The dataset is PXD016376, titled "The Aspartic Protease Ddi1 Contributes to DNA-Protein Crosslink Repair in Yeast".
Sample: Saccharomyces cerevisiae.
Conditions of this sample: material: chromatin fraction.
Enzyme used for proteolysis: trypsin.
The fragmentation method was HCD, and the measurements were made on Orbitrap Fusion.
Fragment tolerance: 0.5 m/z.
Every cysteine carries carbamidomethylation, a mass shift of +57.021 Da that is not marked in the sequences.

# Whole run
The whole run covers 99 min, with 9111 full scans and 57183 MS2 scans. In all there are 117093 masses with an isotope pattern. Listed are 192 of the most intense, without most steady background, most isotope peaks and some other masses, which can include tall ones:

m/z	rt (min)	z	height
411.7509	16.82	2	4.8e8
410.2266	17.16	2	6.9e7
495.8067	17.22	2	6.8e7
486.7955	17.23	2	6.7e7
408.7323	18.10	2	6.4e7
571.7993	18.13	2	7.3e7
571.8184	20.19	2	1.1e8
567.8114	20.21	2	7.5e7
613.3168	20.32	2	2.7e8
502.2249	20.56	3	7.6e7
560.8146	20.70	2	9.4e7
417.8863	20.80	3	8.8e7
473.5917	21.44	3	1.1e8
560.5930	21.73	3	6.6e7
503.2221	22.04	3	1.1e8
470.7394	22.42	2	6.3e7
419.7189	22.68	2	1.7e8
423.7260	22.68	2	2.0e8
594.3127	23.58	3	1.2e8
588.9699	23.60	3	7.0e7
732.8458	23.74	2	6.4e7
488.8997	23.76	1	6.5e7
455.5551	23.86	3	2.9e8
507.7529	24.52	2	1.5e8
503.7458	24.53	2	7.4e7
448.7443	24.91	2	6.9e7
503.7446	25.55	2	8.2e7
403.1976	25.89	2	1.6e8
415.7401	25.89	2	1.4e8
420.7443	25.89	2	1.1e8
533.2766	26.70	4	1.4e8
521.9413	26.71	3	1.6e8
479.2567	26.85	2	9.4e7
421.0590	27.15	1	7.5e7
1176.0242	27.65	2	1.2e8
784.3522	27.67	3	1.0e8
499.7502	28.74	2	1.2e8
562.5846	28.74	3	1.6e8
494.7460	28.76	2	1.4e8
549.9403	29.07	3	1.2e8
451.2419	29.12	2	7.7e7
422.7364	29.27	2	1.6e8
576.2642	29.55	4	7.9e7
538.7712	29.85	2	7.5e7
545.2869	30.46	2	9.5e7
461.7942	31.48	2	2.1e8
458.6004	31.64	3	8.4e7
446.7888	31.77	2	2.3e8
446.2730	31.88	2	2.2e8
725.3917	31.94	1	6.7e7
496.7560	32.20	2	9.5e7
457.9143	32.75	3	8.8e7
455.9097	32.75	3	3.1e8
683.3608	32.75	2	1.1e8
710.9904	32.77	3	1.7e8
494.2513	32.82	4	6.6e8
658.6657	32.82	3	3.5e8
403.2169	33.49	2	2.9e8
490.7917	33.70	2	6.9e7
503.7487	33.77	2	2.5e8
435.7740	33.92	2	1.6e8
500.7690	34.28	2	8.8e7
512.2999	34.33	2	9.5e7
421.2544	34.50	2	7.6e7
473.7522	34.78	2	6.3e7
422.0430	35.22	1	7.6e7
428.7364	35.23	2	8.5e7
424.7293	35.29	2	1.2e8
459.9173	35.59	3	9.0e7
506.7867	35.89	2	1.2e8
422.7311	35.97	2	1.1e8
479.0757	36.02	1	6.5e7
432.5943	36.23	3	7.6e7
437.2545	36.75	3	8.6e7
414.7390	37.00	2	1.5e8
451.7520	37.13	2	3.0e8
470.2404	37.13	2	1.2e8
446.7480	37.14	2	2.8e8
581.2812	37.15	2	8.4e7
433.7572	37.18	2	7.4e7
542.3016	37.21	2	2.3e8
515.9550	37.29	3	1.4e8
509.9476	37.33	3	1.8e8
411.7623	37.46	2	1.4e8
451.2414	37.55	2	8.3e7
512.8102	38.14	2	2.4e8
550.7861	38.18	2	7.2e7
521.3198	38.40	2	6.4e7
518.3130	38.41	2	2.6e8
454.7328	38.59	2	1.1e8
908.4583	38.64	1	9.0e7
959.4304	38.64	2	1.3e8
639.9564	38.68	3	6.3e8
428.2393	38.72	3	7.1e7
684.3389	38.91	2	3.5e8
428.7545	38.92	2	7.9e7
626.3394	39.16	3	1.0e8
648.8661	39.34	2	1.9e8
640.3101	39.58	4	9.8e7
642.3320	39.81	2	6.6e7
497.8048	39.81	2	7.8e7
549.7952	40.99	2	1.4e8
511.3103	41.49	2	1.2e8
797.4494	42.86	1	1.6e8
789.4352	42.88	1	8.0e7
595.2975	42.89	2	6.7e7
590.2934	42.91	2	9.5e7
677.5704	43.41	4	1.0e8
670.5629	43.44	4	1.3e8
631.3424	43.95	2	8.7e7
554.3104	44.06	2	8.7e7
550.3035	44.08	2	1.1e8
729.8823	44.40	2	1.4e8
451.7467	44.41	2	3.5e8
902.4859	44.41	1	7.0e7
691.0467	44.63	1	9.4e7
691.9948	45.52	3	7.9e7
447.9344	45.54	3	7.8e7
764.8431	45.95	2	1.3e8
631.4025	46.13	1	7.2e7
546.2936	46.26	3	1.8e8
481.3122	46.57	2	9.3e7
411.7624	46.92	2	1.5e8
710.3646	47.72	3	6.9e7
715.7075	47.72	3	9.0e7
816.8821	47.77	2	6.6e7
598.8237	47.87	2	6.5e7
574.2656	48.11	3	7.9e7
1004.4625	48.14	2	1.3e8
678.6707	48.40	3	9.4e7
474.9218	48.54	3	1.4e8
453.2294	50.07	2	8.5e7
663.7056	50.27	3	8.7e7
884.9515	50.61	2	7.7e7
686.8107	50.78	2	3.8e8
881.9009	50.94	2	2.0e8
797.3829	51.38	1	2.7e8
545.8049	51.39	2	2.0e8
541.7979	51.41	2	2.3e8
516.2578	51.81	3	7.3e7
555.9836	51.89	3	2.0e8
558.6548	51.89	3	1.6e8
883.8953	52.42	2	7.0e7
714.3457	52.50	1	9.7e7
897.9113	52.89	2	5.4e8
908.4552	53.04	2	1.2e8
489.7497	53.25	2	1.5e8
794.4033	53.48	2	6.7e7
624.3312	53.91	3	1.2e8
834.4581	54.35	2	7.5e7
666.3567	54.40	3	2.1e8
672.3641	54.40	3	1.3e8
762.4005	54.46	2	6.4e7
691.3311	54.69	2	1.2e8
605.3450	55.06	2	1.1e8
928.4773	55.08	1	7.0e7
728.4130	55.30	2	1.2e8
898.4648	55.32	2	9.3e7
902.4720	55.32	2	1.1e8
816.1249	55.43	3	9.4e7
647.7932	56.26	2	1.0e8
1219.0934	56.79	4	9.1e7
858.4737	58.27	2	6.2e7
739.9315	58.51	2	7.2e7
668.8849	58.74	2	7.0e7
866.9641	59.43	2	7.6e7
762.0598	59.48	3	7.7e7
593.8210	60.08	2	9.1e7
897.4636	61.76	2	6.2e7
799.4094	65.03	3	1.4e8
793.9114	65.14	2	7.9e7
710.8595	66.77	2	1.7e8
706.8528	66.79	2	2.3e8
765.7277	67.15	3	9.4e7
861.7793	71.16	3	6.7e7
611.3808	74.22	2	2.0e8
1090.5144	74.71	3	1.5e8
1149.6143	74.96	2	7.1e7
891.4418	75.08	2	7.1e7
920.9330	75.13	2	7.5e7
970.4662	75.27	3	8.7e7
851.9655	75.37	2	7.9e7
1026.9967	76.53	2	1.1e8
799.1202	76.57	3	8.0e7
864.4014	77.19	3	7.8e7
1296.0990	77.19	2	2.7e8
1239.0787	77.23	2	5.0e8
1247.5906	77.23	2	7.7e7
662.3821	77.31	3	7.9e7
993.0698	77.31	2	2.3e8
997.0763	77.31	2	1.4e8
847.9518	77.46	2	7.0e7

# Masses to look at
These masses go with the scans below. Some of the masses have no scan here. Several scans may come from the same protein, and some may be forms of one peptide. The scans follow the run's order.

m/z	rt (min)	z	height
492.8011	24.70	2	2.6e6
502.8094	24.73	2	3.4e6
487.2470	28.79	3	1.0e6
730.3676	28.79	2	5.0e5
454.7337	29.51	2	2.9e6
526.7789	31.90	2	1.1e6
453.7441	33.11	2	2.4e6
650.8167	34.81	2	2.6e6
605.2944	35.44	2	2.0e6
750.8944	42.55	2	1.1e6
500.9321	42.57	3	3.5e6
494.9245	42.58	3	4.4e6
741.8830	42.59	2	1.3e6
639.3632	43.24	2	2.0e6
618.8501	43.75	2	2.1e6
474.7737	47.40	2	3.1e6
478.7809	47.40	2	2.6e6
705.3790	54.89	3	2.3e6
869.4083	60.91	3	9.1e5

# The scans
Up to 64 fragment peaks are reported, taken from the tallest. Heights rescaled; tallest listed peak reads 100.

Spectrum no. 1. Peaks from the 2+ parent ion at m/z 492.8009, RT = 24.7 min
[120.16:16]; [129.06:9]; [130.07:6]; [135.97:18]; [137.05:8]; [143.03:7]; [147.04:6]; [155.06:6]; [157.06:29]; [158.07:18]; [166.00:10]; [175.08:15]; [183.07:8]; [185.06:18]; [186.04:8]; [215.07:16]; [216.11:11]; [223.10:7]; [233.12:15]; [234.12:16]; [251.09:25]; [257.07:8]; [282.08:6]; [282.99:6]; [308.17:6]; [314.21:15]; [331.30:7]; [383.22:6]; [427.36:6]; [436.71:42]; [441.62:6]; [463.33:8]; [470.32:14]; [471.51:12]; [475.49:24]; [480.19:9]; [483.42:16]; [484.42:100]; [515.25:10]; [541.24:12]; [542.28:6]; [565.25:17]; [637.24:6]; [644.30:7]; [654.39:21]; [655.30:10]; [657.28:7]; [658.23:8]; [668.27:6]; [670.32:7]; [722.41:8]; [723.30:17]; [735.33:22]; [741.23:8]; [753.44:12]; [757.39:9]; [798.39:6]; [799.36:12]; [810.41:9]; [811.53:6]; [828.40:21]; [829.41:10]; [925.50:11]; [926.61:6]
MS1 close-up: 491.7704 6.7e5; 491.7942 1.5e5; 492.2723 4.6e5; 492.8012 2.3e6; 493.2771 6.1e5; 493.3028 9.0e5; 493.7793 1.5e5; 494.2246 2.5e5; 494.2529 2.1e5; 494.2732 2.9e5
Shortlist:
1) RAIEAIVGR (confident)
Matched peaks:
[120.16:16] none; [129.06:9] a1; [130.07:6] none; [135.97:18] none; [137.05:8] none; [143.03:7] none; [147.04:6] none; [155.06:6] none; [157.06:29] y1-H2O; [158.07:18] none; [166.00:10] none; [175.08:15] y1; [183.07:8] none; [185.06:18] none; [186.04:8] none; [215.07:16] y2-NH3; [216.11:11] none; [223.10:7] none; [233.12:15] none; [234.12:16] none; [251.09:25] none; [257.07:8] none; [282.08:6] none; [282.99:6] none; [308.17:6] none; [314.21:15] none; [331.30:7] y3; [383.22:6] none; [427.36:6] none; [436.71:42] none; [441.62:6] none; [463.33:8] none; [470.32:14] b4; [471.51:12] none; [475.49:24] none; [480.19:9] none; [483.42:16] none; [484.42:100] none; [515.25:10] y5; [541.24:12] b5; [542.28:6] none; [565.25:17] none; [637.24:6] none; [644.30:7] y6; [654.39:21] b6; [655.30:10] b6 M+1; [657.28:7] none; [658.23:8] none; [668.27:6] none; [670.32:7] none; [722.41:8] none; [723.30:17] none; [735.33:22] b7-H2O; [741.23:8] none; [753.44:12] b7; [757.39:9] y7; [798.39:6] none; [799.36:12] none; [810.41:9] b8; [811.53:6] none; [828.40:21] y8; [829.41:10] y8 M+1; [925.50:11] none; [926.61:6] none

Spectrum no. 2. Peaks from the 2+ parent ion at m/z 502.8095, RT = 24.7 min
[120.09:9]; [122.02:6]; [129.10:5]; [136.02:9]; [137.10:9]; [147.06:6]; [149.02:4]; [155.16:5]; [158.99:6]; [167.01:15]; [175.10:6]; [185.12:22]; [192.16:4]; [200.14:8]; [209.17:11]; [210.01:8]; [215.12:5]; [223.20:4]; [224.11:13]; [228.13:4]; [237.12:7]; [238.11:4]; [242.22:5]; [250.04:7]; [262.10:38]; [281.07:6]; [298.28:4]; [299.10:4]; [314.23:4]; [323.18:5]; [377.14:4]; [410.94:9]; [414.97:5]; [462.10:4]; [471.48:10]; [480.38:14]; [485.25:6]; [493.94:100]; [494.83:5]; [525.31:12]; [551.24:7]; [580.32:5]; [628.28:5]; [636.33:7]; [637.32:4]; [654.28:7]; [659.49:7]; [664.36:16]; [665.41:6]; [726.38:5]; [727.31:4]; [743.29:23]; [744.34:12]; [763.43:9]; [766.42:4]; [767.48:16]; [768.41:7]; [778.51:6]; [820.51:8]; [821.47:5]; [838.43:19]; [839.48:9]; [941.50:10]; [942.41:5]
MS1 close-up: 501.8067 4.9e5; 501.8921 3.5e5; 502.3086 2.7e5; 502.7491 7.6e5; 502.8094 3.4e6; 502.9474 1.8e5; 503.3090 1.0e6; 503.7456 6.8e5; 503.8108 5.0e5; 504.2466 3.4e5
Shortlist:
1) R[+10.0083]AIEAIVGR[+10.0083] (confident)
Matched peaks:
[120.09:9] none; [122.02:6] none; [129.10:5] none; [136.02:9] none; [137.10:9] none; [147.06:6] none; [149.02:4] none; [155.16:5] none; [158.99:6] none; [167.01:15] y1-H2O; [175.10:6] none; [185.12:22] y1; [192.16:4] none; [200.14:8] none; [209.17:11] none; [210.01:8] none; [215.12:5] none; [223.20:4] none; [224.11:13] y2-H2O; [228.13:4] none; [237.12:7] none; [238.11:4] b2; [242.22:5] y2; [250.04:7] none; [262.10:38] none; [281.07:6] none; [298.28:4] none; [299.10:4] none; [314.23:4] none; [323.18:5] none; [377.14:4] none; [410.94:9] b8++ or y8-H2O++; [414.97:5] none; [462.10:4] none; [471.48:10] none; [480.38:14] b4; [485.25:6] none; [493.94:100] prec-H2O++; [494.83:5] none; [525.31:12] y5; [551.24:7] b5; [580.32:5] none; [628.28:5] none; [636.33:7] none; [637.32:4] none; [654.28:7] y6; [659.49:7] none; [664.36:16] b6; [665.41:6] b6 M+1; [726.38:5] none; [727.31:4] none; [743.29:23] none; [744.34:12] none; [763.43:9] b7; [766.42:4] none; [767.48:16] y7; [768.41:7] y7 M+1; [778.51:6] none; [820.51:8] none; [821.47:5] none; [838.43:19] y8; [839.48:9] y8 M+1; [941.50:10] none; [942.41:5] none

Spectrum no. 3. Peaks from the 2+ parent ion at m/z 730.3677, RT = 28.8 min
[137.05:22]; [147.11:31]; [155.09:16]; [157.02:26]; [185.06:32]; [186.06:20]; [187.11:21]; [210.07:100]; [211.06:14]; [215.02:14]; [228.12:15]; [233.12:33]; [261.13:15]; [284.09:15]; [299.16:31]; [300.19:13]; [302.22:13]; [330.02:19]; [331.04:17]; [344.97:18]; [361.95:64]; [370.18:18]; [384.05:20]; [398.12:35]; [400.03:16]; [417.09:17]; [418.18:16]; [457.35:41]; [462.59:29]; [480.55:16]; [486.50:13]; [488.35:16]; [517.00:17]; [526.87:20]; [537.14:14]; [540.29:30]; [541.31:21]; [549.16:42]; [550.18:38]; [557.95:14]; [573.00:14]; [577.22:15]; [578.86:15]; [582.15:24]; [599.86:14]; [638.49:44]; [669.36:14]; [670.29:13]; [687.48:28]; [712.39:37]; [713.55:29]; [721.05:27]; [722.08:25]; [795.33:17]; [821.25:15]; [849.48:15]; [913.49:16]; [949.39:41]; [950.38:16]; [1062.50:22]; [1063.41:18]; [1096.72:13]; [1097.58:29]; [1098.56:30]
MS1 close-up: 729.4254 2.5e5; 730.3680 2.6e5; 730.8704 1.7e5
Shortlist:
1) ALNVLKEDDEADK (confident)
Matched peaks:
[137.05:22] none; [147.11:31] y1; [155.09:16] none; [157.02:26] none; [185.06:32] b2; [186.06:20] none; [187.11:21] none; [210.07:100] none; [211.06:14] none; [215.02:14] none; [228.12:15] none; [233.12:33] none; [261.13:15] none; [284.09:15] none; [299.16:31] b3; [300.19:13] none; [302.22:13] none; [330.02:19] none; [331.04:17] none; [344.97:18] none; [361.95:64] none; [370.18:18] a4; [384.05:20] none; [398.12:35] b4; [400.03:16] none; [417.09:17] none; [418.18:16] none; [457.35:41] none; [462.59:29] none; [480.55:16] none; [486.50:13] none; [488.35:16] none; [517.00:17] none; [526.87:20] none; [537.14:14] none; [540.29:30] none; [541.31:21] none; [549.16:42] none; [550.18:38] none; [557.95:14] none; [573.00:14] none; [577.22:15] y5; [578.86:15] none; [582.15:24] none; [599.86:14] none; [638.49:44] y11++; [669.36:14] none; [670.29:13] none; [687.48:28] none; [712.39:37] none; [713.55:29] none; [721.05:27] none; [722.08:25] none; [795.33:17] none; [821.25:15] y7; [849.48:15] none; [913.49:16] none; [949.39:41] y8; [950.38:16] y8 M+1; [1062.50:22] y9; [1063.41:18] y9 M+1; [1096.72:13] none; [1097.58:29] none; [1098.56:30] none

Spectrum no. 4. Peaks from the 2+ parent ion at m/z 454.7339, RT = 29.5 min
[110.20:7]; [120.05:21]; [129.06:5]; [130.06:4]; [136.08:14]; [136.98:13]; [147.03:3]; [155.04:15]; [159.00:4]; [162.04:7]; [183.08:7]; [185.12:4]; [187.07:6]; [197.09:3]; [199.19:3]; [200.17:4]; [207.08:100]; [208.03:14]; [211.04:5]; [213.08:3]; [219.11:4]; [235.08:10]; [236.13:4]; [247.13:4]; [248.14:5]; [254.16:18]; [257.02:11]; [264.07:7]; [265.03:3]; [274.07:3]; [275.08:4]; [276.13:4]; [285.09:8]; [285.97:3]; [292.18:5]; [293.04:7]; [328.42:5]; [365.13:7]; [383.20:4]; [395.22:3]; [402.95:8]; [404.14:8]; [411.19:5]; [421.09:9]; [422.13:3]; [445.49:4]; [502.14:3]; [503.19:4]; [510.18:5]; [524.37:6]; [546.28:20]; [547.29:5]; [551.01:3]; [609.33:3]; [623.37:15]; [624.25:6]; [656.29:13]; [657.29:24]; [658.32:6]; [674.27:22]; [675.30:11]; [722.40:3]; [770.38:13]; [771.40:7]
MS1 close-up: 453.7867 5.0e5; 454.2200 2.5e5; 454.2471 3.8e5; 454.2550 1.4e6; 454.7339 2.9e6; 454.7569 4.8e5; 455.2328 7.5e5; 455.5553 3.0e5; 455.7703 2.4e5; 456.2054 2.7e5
Shortlist:
1) SFQYEVK[+8.0142] (confident)
Matched peaks:
[110.20:7] none; [120.05:21] Imm-F; [129.06:5] none; [130.06:4] none; [136.08:14] Imm-Y; [136.98:13] none; [147.03:3] none; [155.04:15] y1; [159.00:4] none; [162.04:7] none; [183.08:7] none; [185.12:4] none; [187.07:6] none; [197.09:3] none; [199.19:3] none; [200.17:4] none; [207.08:100] a2; [208.03:14] none; [211.04:5] none; [213.08:3] none; [219.11:4] none; [235.08:10] b2; [236.13:4] none; [247.13:4] none; [248.14:5] none; [254.16:18] y2; [257.02:11] none; [264.07:7] none; [265.03:3] none; [274.07:3] none; [275.08:4] none; [276.13:4] none; [285.09:8] none; [285.97:3] none; [292.18:5] none; [293.04:7] none; [328.42:5] none; [365.13:7] none; [383.20:4] y3; [395.22:3] none; [402.95:8] none; [404.14:8] none; [411.19:5] none; [421.09:9] none; [422.13:3] none; [445.49:4] none; [502.14:3] none; [503.19:4] none; [510.18:5] none; [524.37:6] none; [546.28:20] y4; [547.29:5] y4 M+1; [551.01:3] none; [609.33:3] none; [623.37:15] none; [624.25:6] none; [656.29:13] y5-H2O; [657.29:24] y5-NH3; [658.32:6] y5-NH3 M+1; [674.27:22] y5; [675.30:11] y5 M+1; [722.40:3] none; [770.38:13] none; [771.40:7] none

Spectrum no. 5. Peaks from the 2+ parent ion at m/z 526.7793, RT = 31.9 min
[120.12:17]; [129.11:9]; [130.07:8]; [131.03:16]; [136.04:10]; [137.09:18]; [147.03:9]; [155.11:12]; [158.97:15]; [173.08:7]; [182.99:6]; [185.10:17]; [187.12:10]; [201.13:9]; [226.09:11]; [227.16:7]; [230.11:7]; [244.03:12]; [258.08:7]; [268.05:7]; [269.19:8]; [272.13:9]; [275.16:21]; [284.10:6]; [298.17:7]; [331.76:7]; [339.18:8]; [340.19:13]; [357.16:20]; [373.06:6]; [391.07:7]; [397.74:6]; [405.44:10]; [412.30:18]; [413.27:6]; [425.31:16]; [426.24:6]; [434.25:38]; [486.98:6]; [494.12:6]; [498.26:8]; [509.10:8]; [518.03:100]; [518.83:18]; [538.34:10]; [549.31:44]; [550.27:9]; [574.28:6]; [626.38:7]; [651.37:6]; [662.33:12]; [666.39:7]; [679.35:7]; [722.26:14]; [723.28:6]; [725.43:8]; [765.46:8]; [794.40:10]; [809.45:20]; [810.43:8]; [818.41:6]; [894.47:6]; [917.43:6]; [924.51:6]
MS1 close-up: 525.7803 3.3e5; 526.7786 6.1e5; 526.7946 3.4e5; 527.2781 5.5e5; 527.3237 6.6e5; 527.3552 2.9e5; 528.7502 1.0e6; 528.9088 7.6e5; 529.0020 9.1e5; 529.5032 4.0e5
Shortlist:
1) QDFIHNLR[+10.0083] (confident)
Matched peaks:
[120.12:17] Imm-F; [129.11:9] none; [130.07:8] none; [131.03:16] none; [136.04:10] none; [137.09:18] none; [147.03:9] none; [155.11:12] none; [158.97:15] none; [173.08:7] none; [182.99:6] none; [185.10:17] y1; [187.12:10] none; [201.13:9] none; [226.09:11] b2-H2O; [227.16:7] none; [230.11:7] none; [244.03:12] b2; [258.08:7] none; [268.05:7] none; [269.19:8] none; [272.13:9] none; [275.16:21] y4++; [284.10:6] none; [298.17:7] y2; [331.76:7] y5++; [339.18:8] none; [340.19:13] none; [357.16:20] none; [373.06:6] b3-H2O; [391.07:7] b3; [397.74:6] none; [405.44:10] y6++; [412.30:18] y3; [413.27:6] y3 M+1; [425.31:16] none; [426.24:6] none; [434.25:38] none; [486.98:6] none; [494.12:6] none; [498.26:8] none; [509.10:8] none; [518.03:100] prec-H2O++; [518.83:18] none; [538.34:10] none; [549.31:44] y4; [550.27:9] y4 M+1; [574.28:6] none; [626.38:7] none; [651.37:6] none; [662.33:12] y5; [666.39:7] none; [679.35:7] none; [722.26:14] none; [723.28:6] none; [725.43:8] none; [765.46:8] none; [794.40:10] none; [809.45:20] y6; [810.43:8] y6 M+1; [818.41:6] none; [894.47:6] none; [917.43:6] none; [924.51:6] y7

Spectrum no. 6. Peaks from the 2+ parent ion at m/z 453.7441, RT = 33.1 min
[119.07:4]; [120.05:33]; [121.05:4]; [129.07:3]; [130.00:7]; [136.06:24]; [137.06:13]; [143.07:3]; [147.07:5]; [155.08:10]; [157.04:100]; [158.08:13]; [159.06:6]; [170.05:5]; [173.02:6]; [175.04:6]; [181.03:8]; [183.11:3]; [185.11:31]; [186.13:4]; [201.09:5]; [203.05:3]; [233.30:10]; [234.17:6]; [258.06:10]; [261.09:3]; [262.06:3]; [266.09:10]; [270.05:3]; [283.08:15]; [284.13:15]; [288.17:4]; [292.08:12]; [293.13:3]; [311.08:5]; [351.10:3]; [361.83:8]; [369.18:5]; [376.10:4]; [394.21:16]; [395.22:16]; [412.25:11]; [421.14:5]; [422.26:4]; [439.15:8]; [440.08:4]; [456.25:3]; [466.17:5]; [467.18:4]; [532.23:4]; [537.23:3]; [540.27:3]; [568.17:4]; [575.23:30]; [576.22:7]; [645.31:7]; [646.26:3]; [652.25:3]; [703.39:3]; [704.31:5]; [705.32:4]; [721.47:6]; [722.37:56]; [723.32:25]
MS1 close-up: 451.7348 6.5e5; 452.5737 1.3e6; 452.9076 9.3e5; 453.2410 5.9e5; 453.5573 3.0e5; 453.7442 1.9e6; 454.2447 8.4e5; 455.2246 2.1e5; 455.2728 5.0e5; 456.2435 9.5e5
Shortlist:
1) ALFYQEK[+8.0142] (confident)
Matched peaks:
[119.07:4] none; [120.05:33] Imm-F; [121.05:4] none; [129.07:3] none; [130.00:7] none; [136.06:24] Imm-Y; [137.06:13] none; [143.07:3] none; [147.07:5] none; [155.08:10] y1; [157.04:100] a2; [158.08:13] none; [159.06:6] none; [170.05:5] none; [173.02:6] none; [175.04:6] none; [181.03:8] none; [183.11:3] none; [185.11:31] b2; [186.13:4] none; [201.09:5] none; [203.05:3] none; [233.30:10] none; [234.17:6] none; [258.06:10] none; [261.09:3] none; [262.06:3] none; [266.09:10] y2-H2O; [270.05:3] none; [283.08:15] none; [284.13:15] y2; [288.17:4] none; [292.08:12] none; [293.13:3] none; [311.08:5] none; [351.10:3] none; [361.83:8] y5++; [369.18:5] none; [376.10:4] none; [394.21:16] y3-H2O; [395.22:16] none; [412.25:11] y3; [421.14:5] none; [422.26:4] none; [439.15:8] none; [440.08:4] none; [456.25:3] none; [466.17:5] none; [467.18:4] none; [532.23:4] none; [537.23:3] none; [540.27:3] none; [568.17:4] none; [575.23:30] y4; [576.22:7] y4 M+1; [645.31:7] none; [646.26:3] none; [652.25:3] none; [703.39:3] none; [704.31:5] y5-H2O; [705.32:4] none; [721.47:6] none; [722.37:56] y5; [723.32:25] y5 M+1

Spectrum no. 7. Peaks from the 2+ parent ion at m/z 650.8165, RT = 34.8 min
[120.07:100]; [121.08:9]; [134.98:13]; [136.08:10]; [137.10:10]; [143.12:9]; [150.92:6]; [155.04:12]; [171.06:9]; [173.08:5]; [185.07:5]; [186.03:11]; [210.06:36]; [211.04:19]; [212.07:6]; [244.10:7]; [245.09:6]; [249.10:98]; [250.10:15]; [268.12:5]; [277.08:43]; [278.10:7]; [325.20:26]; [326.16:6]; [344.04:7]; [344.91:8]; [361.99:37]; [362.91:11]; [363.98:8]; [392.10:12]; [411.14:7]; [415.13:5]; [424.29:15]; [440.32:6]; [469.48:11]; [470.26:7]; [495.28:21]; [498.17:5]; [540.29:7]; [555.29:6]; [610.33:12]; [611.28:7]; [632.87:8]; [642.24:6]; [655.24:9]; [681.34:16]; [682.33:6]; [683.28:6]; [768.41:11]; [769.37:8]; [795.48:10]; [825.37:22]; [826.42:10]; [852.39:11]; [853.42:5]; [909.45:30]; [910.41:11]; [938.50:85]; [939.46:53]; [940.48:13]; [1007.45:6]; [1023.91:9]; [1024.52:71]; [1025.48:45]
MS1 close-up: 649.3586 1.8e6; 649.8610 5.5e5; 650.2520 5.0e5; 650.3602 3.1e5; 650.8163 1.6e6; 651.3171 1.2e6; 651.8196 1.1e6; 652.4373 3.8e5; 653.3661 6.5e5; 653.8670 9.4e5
Shortlist:
1) FEDGGNADAVGLK[+8.0142] (confident)
Matched peaks:
[120.07:100] none; [121.08:9] none; [134.98:13] none; [136.08:10] none; [137.10:10] y1-H2O; [143.12:9] none; [150.92:6] none; [155.04:12] y1; [171.06:9] none; [173.08:5] none; [185.07:5] none; [186.03:11] none; [210.06:36] none; [211.04:19] none; [212.07:6] none; [244.10:7] none; [245.09:6] none; [249.10:98] a2; [250.10:15] none; [268.12:5] y2; [277.08:43] b2; [278.10:7] none; [325.20:26] y3; [326.16:6] none; [344.04:7] none; [344.91:8] none; [361.99:37] none; [362.91:11] none; [363.98:8] none; [392.10:12] b3; [411.14:7] none; [415.13:5] none; [424.29:15] y4; [440.32:6] none; [469.48:11] none; [470.26:7] none; [495.28:21] y5; [498.17:5] none; [540.29:7] none; [555.29:6] none; [610.33:12] y6; [611.28:7] none; [632.87:8] none; [642.24:6] none; [655.24:9] none; [681.34:16] y7; [682.33:6] y7 M+1; [683.28:6] none; [768.41:11] none; [769.37:8] none; [795.48:10] y8; [825.37:22] none; [826.42:10] none; [852.39:11] y9; [853.42:5] y9 M+1; [909.45:30] y10; [910.41:11] y10 M+1; [938.50:85] none; [939.46:53] none; [940.48:13] none; [1007.45:6] y11-NH3; [1023.91:9] none; [1024.52:71] y11; [1025.48:45] y11 M+1

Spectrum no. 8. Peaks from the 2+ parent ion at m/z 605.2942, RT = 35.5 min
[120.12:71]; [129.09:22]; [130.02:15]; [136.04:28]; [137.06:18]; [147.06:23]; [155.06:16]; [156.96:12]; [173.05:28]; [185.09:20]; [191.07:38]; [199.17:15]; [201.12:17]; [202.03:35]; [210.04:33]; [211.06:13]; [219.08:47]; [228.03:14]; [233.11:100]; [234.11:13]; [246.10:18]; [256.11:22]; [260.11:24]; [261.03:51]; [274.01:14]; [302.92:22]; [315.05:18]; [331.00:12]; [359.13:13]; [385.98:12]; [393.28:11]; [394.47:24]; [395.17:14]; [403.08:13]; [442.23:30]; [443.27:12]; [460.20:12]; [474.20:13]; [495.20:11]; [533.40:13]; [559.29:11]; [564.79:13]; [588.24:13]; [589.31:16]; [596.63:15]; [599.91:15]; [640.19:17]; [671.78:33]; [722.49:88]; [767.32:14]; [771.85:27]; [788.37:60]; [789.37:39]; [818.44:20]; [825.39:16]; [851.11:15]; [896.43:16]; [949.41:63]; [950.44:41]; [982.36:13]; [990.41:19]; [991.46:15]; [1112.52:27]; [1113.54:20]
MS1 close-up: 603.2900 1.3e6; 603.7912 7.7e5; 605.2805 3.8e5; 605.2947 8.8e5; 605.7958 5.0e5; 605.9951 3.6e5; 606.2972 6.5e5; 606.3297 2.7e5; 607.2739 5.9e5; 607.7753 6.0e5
Shortlist:
1) PYMNDETVIK (confident)
Matched peaks:
[120.12:71] none; [129.09:22] y1-H2O; [130.02:15] none; [136.04:28] Imm-Y; [137.06:18] none; [147.06:23] y1; [155.06:16] none; [156.96:12] none; [173.05:28] none; [185.09:20] none; [191.07:38] none; [199.17:15] none; [201.12:17] none; [202.03:35] none; [210.04:33] none; [211.06:13] none; [219.08:47] none; [228.03:14] none; [233.11:100] a2; [234.11:13] none; [246.10:18] none; [256.11:22] none; [260.11:24] y2; [261.03:51] b2; [274.01:14] none; [302.92:22] none; [315.05:18] none; [331.00:12] none; [359.13:13] y3; [385.98:12] none; [393.28:11] none; [394.47:24] none; [395.17:14] none; [403.08:13] none; [442.23:30] y4-H2O; [443.27:12] none; [460.20:12] y4; [474.20:13] none; [495.20:11] none; [533.40:13] none; [559.29:11] none; [564.79:13] none; [588.24:13] none; [589.31:16] y5; [596.63:15] none; [599.91:15] none; [640.19:17] none; [671.78:33] none; [722.49:88] none; [767.32:14] none; [771.85:27] none; [788.37:60] none; [789.37:39] none; [818.44:20] y7; [825.39:16] none; [851.11:15] none; [896.43:16] none; [949.41:63] y8; [950.44:41] none; [982.36:13] none; [990.41:19] none; [991.46:15] none; [1112.52:27] y9; [1113.54:20] y9 M+1

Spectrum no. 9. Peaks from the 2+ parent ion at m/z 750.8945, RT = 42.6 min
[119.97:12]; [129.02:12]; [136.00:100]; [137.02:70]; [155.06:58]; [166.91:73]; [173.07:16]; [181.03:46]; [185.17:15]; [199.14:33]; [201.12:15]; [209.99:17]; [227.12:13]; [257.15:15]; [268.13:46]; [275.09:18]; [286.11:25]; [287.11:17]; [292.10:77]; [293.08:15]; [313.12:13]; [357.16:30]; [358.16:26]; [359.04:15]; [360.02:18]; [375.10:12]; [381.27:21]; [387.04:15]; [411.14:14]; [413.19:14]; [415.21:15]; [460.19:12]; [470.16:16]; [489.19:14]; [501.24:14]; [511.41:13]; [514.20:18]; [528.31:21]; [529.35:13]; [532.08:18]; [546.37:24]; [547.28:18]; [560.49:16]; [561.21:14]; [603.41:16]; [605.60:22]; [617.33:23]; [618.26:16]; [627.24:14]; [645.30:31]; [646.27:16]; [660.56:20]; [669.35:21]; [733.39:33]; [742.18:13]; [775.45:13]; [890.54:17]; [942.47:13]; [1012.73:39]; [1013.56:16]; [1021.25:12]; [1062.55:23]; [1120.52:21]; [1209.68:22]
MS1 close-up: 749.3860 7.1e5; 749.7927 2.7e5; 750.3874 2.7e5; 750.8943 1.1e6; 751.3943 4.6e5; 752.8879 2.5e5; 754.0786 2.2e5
Shortlist:
1) YQFGDDR[+10.0083]EVLLK[+8.0142] (confident)
Matched peaks:
[119.97:12] Imm-F; [129.02:12] none; [136.00:100] none; [137.02:70] none; [155.06:58] y1; [166.91:73] none; [173.07:16] none; [181.03:46] none; [185.17:15] none; [199.14:33] none; [201.12:15] none; [209.99:17] none; [227.12:13] none; [257.15:15] none; [268.13:46] y2; [275.09:18] b2-NH3; [286.11:25] none; [287.11:17] none; [292.10:77] b2; [293.08:15] none; [313.12:13] none; [357.16:30] none; [358.16:26] none; [359.04:15] none; [360.02:18] none; [375.10:12] none; [381.27:21] y3; [387.04:15] none; [411.14:14] a3; [413.19:14] none; [415.21:15] none; [460.19:12] none; [470.16:16] none; [489.19:14] none; [501.24:14] none; [511.41:13] none; [514.20:18] none; [528.31:21] none; [529.35:13] none; [532.08:18] none; [546.37:24] none; [547.28:18] none; [560.49:16] none; [561.21:14] none; [603.41:16] none; [605.60:22] y10++; [617.33:23] none; [618.26:16] none; [627.24:14] none; [645.30:31] none; [646.27:16] none; [660.56:20] none; [669.35:21] y11++; [733.39:33] none; [742.18:13] none; [775.45:13] y6; [890.54:17] y7; [942.47:13] none; [1012.73:39] none; [1013.56:16] none; [1021.25:12] b8; [1062.55:23] y9; [1120.52:21] b9; [1209.68:22] y10

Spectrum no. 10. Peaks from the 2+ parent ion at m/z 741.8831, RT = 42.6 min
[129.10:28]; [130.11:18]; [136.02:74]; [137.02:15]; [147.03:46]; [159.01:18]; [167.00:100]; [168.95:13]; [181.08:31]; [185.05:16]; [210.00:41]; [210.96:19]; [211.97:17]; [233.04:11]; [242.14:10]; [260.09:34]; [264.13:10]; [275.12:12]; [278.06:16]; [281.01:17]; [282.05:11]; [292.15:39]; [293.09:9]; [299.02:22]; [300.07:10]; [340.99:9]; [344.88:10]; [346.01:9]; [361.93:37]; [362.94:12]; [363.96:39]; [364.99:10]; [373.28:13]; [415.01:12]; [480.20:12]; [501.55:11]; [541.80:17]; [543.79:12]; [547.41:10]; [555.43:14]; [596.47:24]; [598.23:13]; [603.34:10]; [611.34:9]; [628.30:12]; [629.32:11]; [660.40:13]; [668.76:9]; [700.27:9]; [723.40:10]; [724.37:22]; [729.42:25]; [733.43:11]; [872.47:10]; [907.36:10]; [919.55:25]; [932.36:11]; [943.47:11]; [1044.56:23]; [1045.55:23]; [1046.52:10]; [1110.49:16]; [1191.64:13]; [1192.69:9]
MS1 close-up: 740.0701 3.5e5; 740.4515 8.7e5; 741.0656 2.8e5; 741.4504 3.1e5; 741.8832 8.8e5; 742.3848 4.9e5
Relative to scan 9, this peptide measures about 18.02 Da lighter. The peaks in common include that scan's b2. Shifted by that mass, divided by the ion's charge: that scan's y7 to 872.47, y9 to 1044.56, y10 to 1191.64, y10++ to 596.47.
Shortlist:
1) YQFGDDREVLLK (confident)
Matched peaks:
[129.10:28] y1-H2O; [130.11:18] none; [136.02:74] none; [137.02:15] none; [147.03:46] y1; [159.01:18] none; [167.00:100] none; [168.95:13] none; [181.08:31] none; [185.05:16] none; [210.00:41] none; [210.96:19] none; [211.97:17] none; [233.04:11] none; [242.14:10] y2-H2O; [260.09:34] y2; [264.13:10] a2; [275.12:12] b2-NH3; [278.06:16] none; [281.01:17] none; [282.05:11] none; [292.15:39] b2; [293.09:9] none; [299.02:22] none; [300.07:10] none; [340.99:9] none; [344.88:10] none; [346.01:9] none; [361.93:37] none; [362.94:12] none; [363.96:39] none; [364.99:10] none; [373.28:13] y3; [415.01:12] none; [480.20:12] none; [501.55:11] none; [541.80:17] none; [543.79:12] none; [547.41:10] none; [555.43:14] none; [596.47:24] y10++; [598.23:13] none; [603.34:10] none; [611.34:9] b5; [628.30:12] none; [629.32:11] none; [660.40:13] none; [668.76:9] none; [700.27:9] none; [723.40:10] none; [724.37:22] none; [729.42:25] none; [733.43:11] none; [872.47:10] y7; [907.36:10] none; [919.55:25] none; [932.36:11] none; [943.47:11] none; [1044.56:23] y9; [1045.55:23] none; [1046.52:10] none; [1110.49:16] b9; [1191.64:13] y10; [1192.69:9] y10 M+1

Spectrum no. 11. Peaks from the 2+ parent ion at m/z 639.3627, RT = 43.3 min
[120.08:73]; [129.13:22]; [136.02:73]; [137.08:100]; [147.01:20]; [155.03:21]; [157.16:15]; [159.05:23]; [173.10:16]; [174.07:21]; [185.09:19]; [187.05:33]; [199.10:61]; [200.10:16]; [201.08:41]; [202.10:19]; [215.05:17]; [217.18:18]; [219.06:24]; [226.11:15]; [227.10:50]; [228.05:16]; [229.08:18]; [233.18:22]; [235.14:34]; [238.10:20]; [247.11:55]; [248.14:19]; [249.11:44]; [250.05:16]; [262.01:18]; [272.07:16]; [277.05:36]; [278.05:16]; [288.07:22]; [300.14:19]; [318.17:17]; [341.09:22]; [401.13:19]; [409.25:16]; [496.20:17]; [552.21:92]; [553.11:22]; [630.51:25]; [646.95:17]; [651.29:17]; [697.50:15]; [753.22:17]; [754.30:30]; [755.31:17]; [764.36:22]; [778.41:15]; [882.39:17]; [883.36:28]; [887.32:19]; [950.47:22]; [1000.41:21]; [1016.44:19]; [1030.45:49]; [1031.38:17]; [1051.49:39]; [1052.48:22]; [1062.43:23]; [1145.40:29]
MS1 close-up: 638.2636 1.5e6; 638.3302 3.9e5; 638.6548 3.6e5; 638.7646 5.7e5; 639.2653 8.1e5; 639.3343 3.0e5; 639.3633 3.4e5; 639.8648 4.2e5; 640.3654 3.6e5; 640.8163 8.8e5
Shortlist:
1) LLTGELVPNEGK[+8.0142] (confident)
Matched peaks:
[120.08:73] none; [129.13:22] none; [136.02:73] none; [137.08:100] y1-H2O; [147.01:20] none; [155.03:21] y1; [157.16:15] none; [159.05:23] none; [173.10:16] none; [174.07:21] none; [185.09:19] none; [187.05:33] none; [199.10:61] a2; [200.10:16] none; [201.08:41] none; [202.10:19] none; [215.05:17] none; [217.18:18] none; [219.06:24] none; [226.11:15] none; [227.10:50] b2; [228.05:16] none; [229.08:18] none; [233.18:22] none; [235.14:34] none; [238.10:20] none; [247.11:55] none; [248.14:19] none; [249.11:44] none; [250.05:16] none; [262.01:18] none; [272.07:16] none; [277.05:36] none; [278.05:16] none; [288.07:22] none; [300.14:19] a3; [318.17:17] none; [341.09:22] y3; [401.13:19] none; [409.25:16] none; [496.20:17] b5-H2O; [552.21:92] y5; [553.11:22] y5 M+1; [630.51:25] prec-H2O++; [646.95:17] none; [651.29:17] y6; [697.50:15] none; [753.22:17] none; [754.30:30] none; [755.31:17] none; [764.36:22] y7; [778.41:15] none; [882.39:17] none; [883.36:28] none; [887.32:19] none; [950.47:22] y9; [1000.41:21] none; [1016.44:19] none; [1030.45:49] none; [1031.38:17] none; [1051.49:39] y10; [1052.48:22] y10 M+1; [1062.43:23] none; [1145.40:29] none

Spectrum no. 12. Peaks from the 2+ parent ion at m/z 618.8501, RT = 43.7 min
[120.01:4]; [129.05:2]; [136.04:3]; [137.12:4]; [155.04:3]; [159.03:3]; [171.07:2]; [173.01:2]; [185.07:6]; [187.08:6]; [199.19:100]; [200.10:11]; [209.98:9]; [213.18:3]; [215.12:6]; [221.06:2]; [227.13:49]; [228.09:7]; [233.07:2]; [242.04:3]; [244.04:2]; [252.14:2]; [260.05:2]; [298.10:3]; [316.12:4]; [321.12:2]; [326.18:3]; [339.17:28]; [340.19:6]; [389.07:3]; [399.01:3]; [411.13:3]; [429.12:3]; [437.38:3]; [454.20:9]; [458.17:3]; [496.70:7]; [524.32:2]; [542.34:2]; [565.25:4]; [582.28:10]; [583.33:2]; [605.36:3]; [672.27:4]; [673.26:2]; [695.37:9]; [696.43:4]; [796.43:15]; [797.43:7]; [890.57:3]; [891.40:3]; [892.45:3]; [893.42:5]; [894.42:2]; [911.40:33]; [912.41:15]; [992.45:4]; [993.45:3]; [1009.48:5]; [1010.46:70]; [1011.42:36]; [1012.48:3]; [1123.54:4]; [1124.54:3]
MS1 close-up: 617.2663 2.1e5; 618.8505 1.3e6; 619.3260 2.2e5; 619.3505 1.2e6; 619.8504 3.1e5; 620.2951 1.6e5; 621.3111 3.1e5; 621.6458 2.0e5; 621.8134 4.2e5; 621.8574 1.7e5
Shortlist:
1) LIVDTLQDPSK[+8.0142] (confident)
Matched peaks:
[120.01:4] none; [129.05:2] none; [136.04:3] none; [137.12:4] y1-H2O; [155.04:3] y1; [159.03:3] none; [171.07:2] none; [173.01:2] none; [185.07:6] none; [187.08:6] none; [199.19:100] a2; [200.10:11] none; [209.98:9] none; [213.18:3] none; [215.12:6] none; [221.06:2] none; [227.13:49] b2; [228.09:7] none; [233.07:2] none; [242.04:3] y2; [244.04:2] none; [252.14:2] none; [260.05:2] none; [298.10:3] none; [316.12:4] none; [321.12:2] y3-H2O; [326.18:3] b3; [339.17:28] y3; [340.19:6] none; [389.07:3] none; [399.01:3] none; [411.13:3] none; [429.12:3] none; [437.38:3] none; [454.20:9] y4; [458.17:3] none; [496.70:7] none; [524.32:2] b5-H2O; [542.34:2] b5; [565.25:4] y5-NH3; [582.28:10] y5; [583.33:2] y5 M+1; [605.36:3] none; [672.27:4] none; [673.26:2] none; [695.37:9] y6; [696.43:4] y6 M+1; [796.43:15] y7; [797.43:7] y7 M+1; [890.57:3] none; [891.40:3] none; [892.45:3] none; [893.42:5] y8-H2O; [894.42:2] none; [911.40:33] y8; [912.41:15] y8 M+1; [992.45:4] y9-H2O; [993.45:3] none; [1009.48:5] none; [1010.46:70] y9; [1011.42:36] y9 M+1; [1012.48:3] none; [1123.54:4] y10; [1124.54:3] y10 M+1

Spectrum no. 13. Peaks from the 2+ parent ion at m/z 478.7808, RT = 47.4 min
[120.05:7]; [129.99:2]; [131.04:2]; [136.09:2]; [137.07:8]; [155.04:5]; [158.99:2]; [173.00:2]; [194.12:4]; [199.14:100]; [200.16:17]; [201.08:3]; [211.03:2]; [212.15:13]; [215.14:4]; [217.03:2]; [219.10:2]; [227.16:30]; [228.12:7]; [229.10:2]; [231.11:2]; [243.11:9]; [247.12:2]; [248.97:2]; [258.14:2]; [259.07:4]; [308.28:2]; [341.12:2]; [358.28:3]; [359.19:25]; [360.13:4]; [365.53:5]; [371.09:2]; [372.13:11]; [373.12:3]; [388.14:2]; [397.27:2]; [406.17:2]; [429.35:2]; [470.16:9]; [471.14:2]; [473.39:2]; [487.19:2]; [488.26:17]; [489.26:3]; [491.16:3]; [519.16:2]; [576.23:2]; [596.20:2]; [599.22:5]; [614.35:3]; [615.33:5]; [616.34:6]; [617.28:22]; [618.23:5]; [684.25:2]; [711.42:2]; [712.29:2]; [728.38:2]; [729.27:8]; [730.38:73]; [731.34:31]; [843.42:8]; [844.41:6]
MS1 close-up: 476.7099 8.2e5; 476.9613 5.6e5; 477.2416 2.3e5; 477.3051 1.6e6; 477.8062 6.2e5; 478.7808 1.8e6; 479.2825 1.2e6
Shortlist:
1) LIIEEFGK[+8.0142] (confident)
Matched peaks:
[120.05:7] Imm-F; [129.99:2] none; [131.04:2] none; [136.09:2] none; [137.07:8] y1-H2O; [155.04:5] y1; [158.99:2] none; [173.00:2] none; [194.12:4] y2-H2O; [199.14:100] a2; [200.16:17] none; [201.08:3] none; [211.03:2] none; [212.15:13] y2; [215.14:4] none; [217.03:2] none; [219.10:2] none; [227.16:30] b2; [228.12:7] none; [229.10:2] none; [231.11:2] none; [243.11:9] none; [247.12:2] none; [248.97:2] none; [258.14:2] none; [259.07:4] none; [308.28:2] none; [341.12:2] none; [358.28:3] none; [359.19:25] y3; [360.13:4] y3 M+1; [365.53:5] none; [371.09:2] none; [372.13:11] none; [373.12:3] none; [388.14:2] none; [397.27:2] none; [406.17:2] none; [429.35:2] none; [470.16:9] none; [471.14:2] none; [473.39:2] none; [487.19:2] none; [488.26:17] y4; [489.26:3] y4 M+1; [491.16:3] none; [519.16:2] none; [576.23:2] none; [596.20:2] none; [599.22:5] y5-H2O; [614.35:3] none; [615.33:5] none; [616.34:6] none; [617.28:22] y5; [618.23:5] y5 M+1; [684.25:2] none; [711.42:2] none; [712.29:2] y6-H2O; [728.38:2] none; [729.27:8] none; [730.38:73] y6; [731.34:31] y6 M+1; [843.42:8] y7; [844.41:6] none

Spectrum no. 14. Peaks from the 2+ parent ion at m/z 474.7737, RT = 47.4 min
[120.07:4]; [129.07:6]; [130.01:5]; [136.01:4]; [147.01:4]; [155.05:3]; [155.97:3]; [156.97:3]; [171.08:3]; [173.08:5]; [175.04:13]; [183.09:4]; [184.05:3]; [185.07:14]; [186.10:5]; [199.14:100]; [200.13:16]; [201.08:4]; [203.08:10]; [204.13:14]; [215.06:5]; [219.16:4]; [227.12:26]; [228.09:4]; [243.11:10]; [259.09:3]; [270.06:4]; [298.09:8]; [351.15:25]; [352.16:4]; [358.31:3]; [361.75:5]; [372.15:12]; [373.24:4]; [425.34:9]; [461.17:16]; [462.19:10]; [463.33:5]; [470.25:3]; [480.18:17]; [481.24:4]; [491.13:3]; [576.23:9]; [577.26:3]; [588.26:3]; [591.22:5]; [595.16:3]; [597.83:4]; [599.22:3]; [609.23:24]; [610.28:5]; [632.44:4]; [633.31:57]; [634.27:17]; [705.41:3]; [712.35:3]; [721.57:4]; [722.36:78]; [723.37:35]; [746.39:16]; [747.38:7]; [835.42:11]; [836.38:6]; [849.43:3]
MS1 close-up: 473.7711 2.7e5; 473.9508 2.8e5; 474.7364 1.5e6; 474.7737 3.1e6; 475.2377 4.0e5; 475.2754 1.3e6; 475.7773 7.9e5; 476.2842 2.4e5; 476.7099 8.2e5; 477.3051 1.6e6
Compared with scan 13, the neutral mass is about 8.01 Da lighter. Shared peaks include scan 13's b2. Moved by the same mass: that scan's y1 to 147.01, y2 to 204.13, y3 to 351.15, y4 to 480.18, y5 to 609.23.
Shortlist:
1) LIIEEFGK (confident)
Matched peaks:
[120.07:4] Imm-F; [129.07:6] y1-H2O; [130.01:5] none; [136.01:4] none; [147.01:4] y1; [155.05:3] none; [155.97:3] none; [156.97:3] none; [171.08:3] none; [173.08:5] none; [175.04:13] none; [183.09:4] none; [184.05:3] none; [185.07:14] none; [186.10:5] none; [199.14:100] a2; [200.13:16] none; [201.08:4] none; [203.08:10] none; [204.13:14] y2; [215.06:5] none; [219.16:4] none; [227.12:26] b2; [228.09:4] none; [243.11:10] none; [259.09:3] none; [270.06:4] none; [298.09:8] none; [351.15:25] y3; [352.16:4] y3 M+1; [358.31:3] none; [361.75:5] none; [372.15:12] none; [373.24:4] none; [425.34:9] none; [461.17:16] none; [462.19:10] none; [463.33:5] none; [470.25:3] none; [480.18:17] y4; [481.24:4] y4 M+1; [491.13:3] none; [576.23:9] none; [577.26:3] none; [588.26:3] none; [591.22:5] y5-H2O; [595.16:3] none; [597.83:4] none; [599.22:3] none; [609.23:24] y5; [610.28:5] y5 M+1; [632.44:4] none; [633.31:57] none; [634.27:17] none; [705.41:3] none; [712.35:3] none; [721.57:4] none; [722.36:78] y6; [723.37:35] y6 M+1; [746.39:16] none; [747.38:7] none; [835.42:11] y7; [836.38:6] y7 M+1; [849.43:3] none

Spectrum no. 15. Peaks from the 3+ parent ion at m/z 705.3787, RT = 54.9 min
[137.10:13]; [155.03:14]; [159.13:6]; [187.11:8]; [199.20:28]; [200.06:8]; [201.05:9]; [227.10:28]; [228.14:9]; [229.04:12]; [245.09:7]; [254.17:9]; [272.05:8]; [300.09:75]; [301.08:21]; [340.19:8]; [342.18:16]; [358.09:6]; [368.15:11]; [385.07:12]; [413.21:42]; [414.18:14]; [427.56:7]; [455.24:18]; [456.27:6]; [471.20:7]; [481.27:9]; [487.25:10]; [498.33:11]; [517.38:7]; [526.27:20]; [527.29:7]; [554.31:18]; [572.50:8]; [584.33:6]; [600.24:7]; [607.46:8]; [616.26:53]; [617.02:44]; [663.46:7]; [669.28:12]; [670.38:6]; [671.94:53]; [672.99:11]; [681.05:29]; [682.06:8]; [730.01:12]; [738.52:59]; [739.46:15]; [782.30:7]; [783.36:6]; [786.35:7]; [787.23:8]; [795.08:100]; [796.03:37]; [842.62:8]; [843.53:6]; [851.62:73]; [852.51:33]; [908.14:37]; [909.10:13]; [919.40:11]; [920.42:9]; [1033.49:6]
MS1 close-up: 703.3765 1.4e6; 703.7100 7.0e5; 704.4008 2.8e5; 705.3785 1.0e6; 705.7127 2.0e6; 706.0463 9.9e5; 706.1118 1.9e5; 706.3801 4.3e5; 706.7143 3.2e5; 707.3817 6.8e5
Shortlist:
1) ADILLLDEPTNHLDVSNVK[+8.0142] (confident)
Matched peaks:
[137.10:13] y1-H2O; [155.03:14] y1; [159.13:6] a2; [187.11:8] b2; [199.20:28] none; [200.06:8] none; [201.05:9] none; [227.10:28] none; [228.14:9] none; [229.04:12] none; [245.09:7] none; [254.17:9] y2; [272.05:8] a3; [300.09:75] b3; [301.08:21] none; [340.19:8] none; [342.18:16] none; [358.09:6] none; [368.15:11] y3; [385.07:12] none; [413.21:42] b4; [414.18:14] b4 M+1; [427.56:7] none; [455.24:18] y4; [456.27:6] y4 M+1; [471.20:7] none; [481.27:9] none; [487.25:10] none; [498.33:11] a5; [517.38:7] y9++; [526.27:20] b5; [527.29:7] b5 M+1; [554.31:18] y5; [572.50:8] none; [584.33:6] none; [600.24:7] none; [607.46:8] y11-H2O++; [616.26:53] y11++; [617.02:44] none; [663.46:7] none; [669.28:12] y6; [670.38:6] y6 M+1; [671.94:53] y12-H2O++; [672.99:11] none; [681.05:29] y12++; [682.06:8] none; [730.01:12] none; [738.52:59] y13++; [739.46:15] none; [782.30:7] y7; [783.36:6] none; [786.35:7] none; [787.23:8] none; [795.08:100] y14++; [796.03:37] none; [842.62:8] none; [843.53:6] none; [851.62:73] y15++; [852.51:33] none; [908.14:37] y16++; [909.10:13] none; [919.40:11] y8; [920.42:9] none; [1033.49:6] y9

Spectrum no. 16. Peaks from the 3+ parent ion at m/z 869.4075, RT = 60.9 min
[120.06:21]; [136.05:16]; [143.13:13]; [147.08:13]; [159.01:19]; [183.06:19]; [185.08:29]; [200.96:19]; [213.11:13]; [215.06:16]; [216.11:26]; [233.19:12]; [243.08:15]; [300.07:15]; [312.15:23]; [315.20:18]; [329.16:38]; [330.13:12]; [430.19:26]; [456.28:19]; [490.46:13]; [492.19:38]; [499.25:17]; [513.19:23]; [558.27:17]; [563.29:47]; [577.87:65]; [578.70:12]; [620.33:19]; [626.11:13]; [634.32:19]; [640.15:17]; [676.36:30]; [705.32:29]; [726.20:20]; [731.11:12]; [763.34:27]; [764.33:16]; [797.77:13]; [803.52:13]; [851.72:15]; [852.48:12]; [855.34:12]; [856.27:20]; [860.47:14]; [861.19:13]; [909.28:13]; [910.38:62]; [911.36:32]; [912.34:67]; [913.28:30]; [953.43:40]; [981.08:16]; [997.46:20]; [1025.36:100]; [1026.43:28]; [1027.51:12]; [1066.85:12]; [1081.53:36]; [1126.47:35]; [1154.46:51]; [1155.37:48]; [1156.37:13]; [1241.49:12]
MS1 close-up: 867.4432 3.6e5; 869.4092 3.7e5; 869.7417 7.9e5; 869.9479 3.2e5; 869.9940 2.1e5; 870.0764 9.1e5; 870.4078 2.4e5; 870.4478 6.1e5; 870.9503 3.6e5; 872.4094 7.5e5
Shortlist:
1) ER[+10.0083]ADEDEGIEIVNTDFSLAYGSR[+10.0083] (confident)
Matched peaks:
[120.06:21] Imm-F; [136.05:16] Imm-Y; [143.13:13] none; [147.08:13] none; [159.01:19] none; [183.06:19] none; [185.08:29] y1; [200.96:19] none; [213.11:13] none; [215.06:16] none; [216.11:26] none; [233.19:12] none; [243.08:15] none; [300.07:15] none; [312.15:23] y3-NH3; [315.20:18] none; [329.16:38] y3; [330.13:12] none; [430.19:26] none; [456.28:19] none; [490.46:13] none; [492.19:38] y4; [499.25:17] none; [513.19:23] b9++ or y9++; [558.27:17] none; [563.29:47] y5; [577.87:65] b10++; [578.70:12] none; [620.33:19] none; [626.11:13] none; [634.32:19] b11++; [640.15:17] none; [676.36:30] y6; [705.32:29] none; [726.20:20] b6; [731.11:12] none; [763.34:27] y7; [764.33:16] y7 M+1; [797.77:13] none; [803.52:13] none; [851.72:15] none; [852.48:12] none; [855.34:12] b7; [856.27:20] none; [860.47:14] none; [861.19:13] none; [909.28:13] none; [910.38:62] y8; [911.36:32] y8 M+1; [912.34:67] b8; [913.28:30] b8 M+1; [953.43:40] none; [981.08:16] none; [997.46:20] none; [1025.36:100] b9 or y9; [1026.43:28] none; [1027.51:12] none; [1066.85:12] none; [1081.53:36] none; [1126.47:35] y10; [1154.46:51] b10; [1155.37:48] none; [1156.37:13] none; [1241.49:12] none

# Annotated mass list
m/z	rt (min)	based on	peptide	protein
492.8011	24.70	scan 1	RAIEAIVGR	NEW1
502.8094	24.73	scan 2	R[+10.0083]AIEAIVGR[+10.0083]	NEW1
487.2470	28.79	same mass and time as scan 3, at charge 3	ALNVLKEDDEADK	NEW1
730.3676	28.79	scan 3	ALNVLKEDDEADK	NEW1
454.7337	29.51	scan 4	SFQYEVK[+8.0142]	NEW1
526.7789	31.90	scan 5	QDFIHNLR[+10.0083]	NEW1
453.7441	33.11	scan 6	ALFYQEK[+8.0142]	NEW1
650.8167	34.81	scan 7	FEDGGNADAVGLK[+8.0142]	NEW1
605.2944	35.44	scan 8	PYMNDETVIK	NEW1
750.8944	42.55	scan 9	YQFGDDR[+10.0083]EVLLK[+8.0142]	NEW1
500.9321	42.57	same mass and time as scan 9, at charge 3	YQFGDDR[+10.0083]EVLLK[+8.0142]	NEW1
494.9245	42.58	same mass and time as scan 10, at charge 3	YQFGDDREVLLK	NEW1
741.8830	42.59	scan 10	YQFGDDREVLLK	NEW1
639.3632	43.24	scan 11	LLTGELVPNEGK[+8.0142]	NEW1
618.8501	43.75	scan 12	LIVDTLQDPSK[+8.0142]	NEW1
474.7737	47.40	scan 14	LIIEEFGK	NEW1
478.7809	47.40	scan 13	LIIEEFGK[+8.0142]	NEW1
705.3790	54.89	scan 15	ADILLLDEPTNHLDVSNVK[+8.0142]	NEW1
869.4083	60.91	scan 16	ER[+10.0083]ADEDEGIEIVNTDFSLAYGSR[+10.0083]	NEW1

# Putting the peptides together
- Scans 1, 2, 3, 4, 5, 6, 7, 8, 9, 10, 11, 12, 13, 14, 15 and 16: 13 peptides of [NU+] prion formation protein 1 (NEW1, Q08972). These scans cover residues 163-170, 351-361, 454-466, 500-509, 547-584, 706-724, 858-869, 905-916, 942-950, 956-962 and 1120-1132 of its 1196 residues.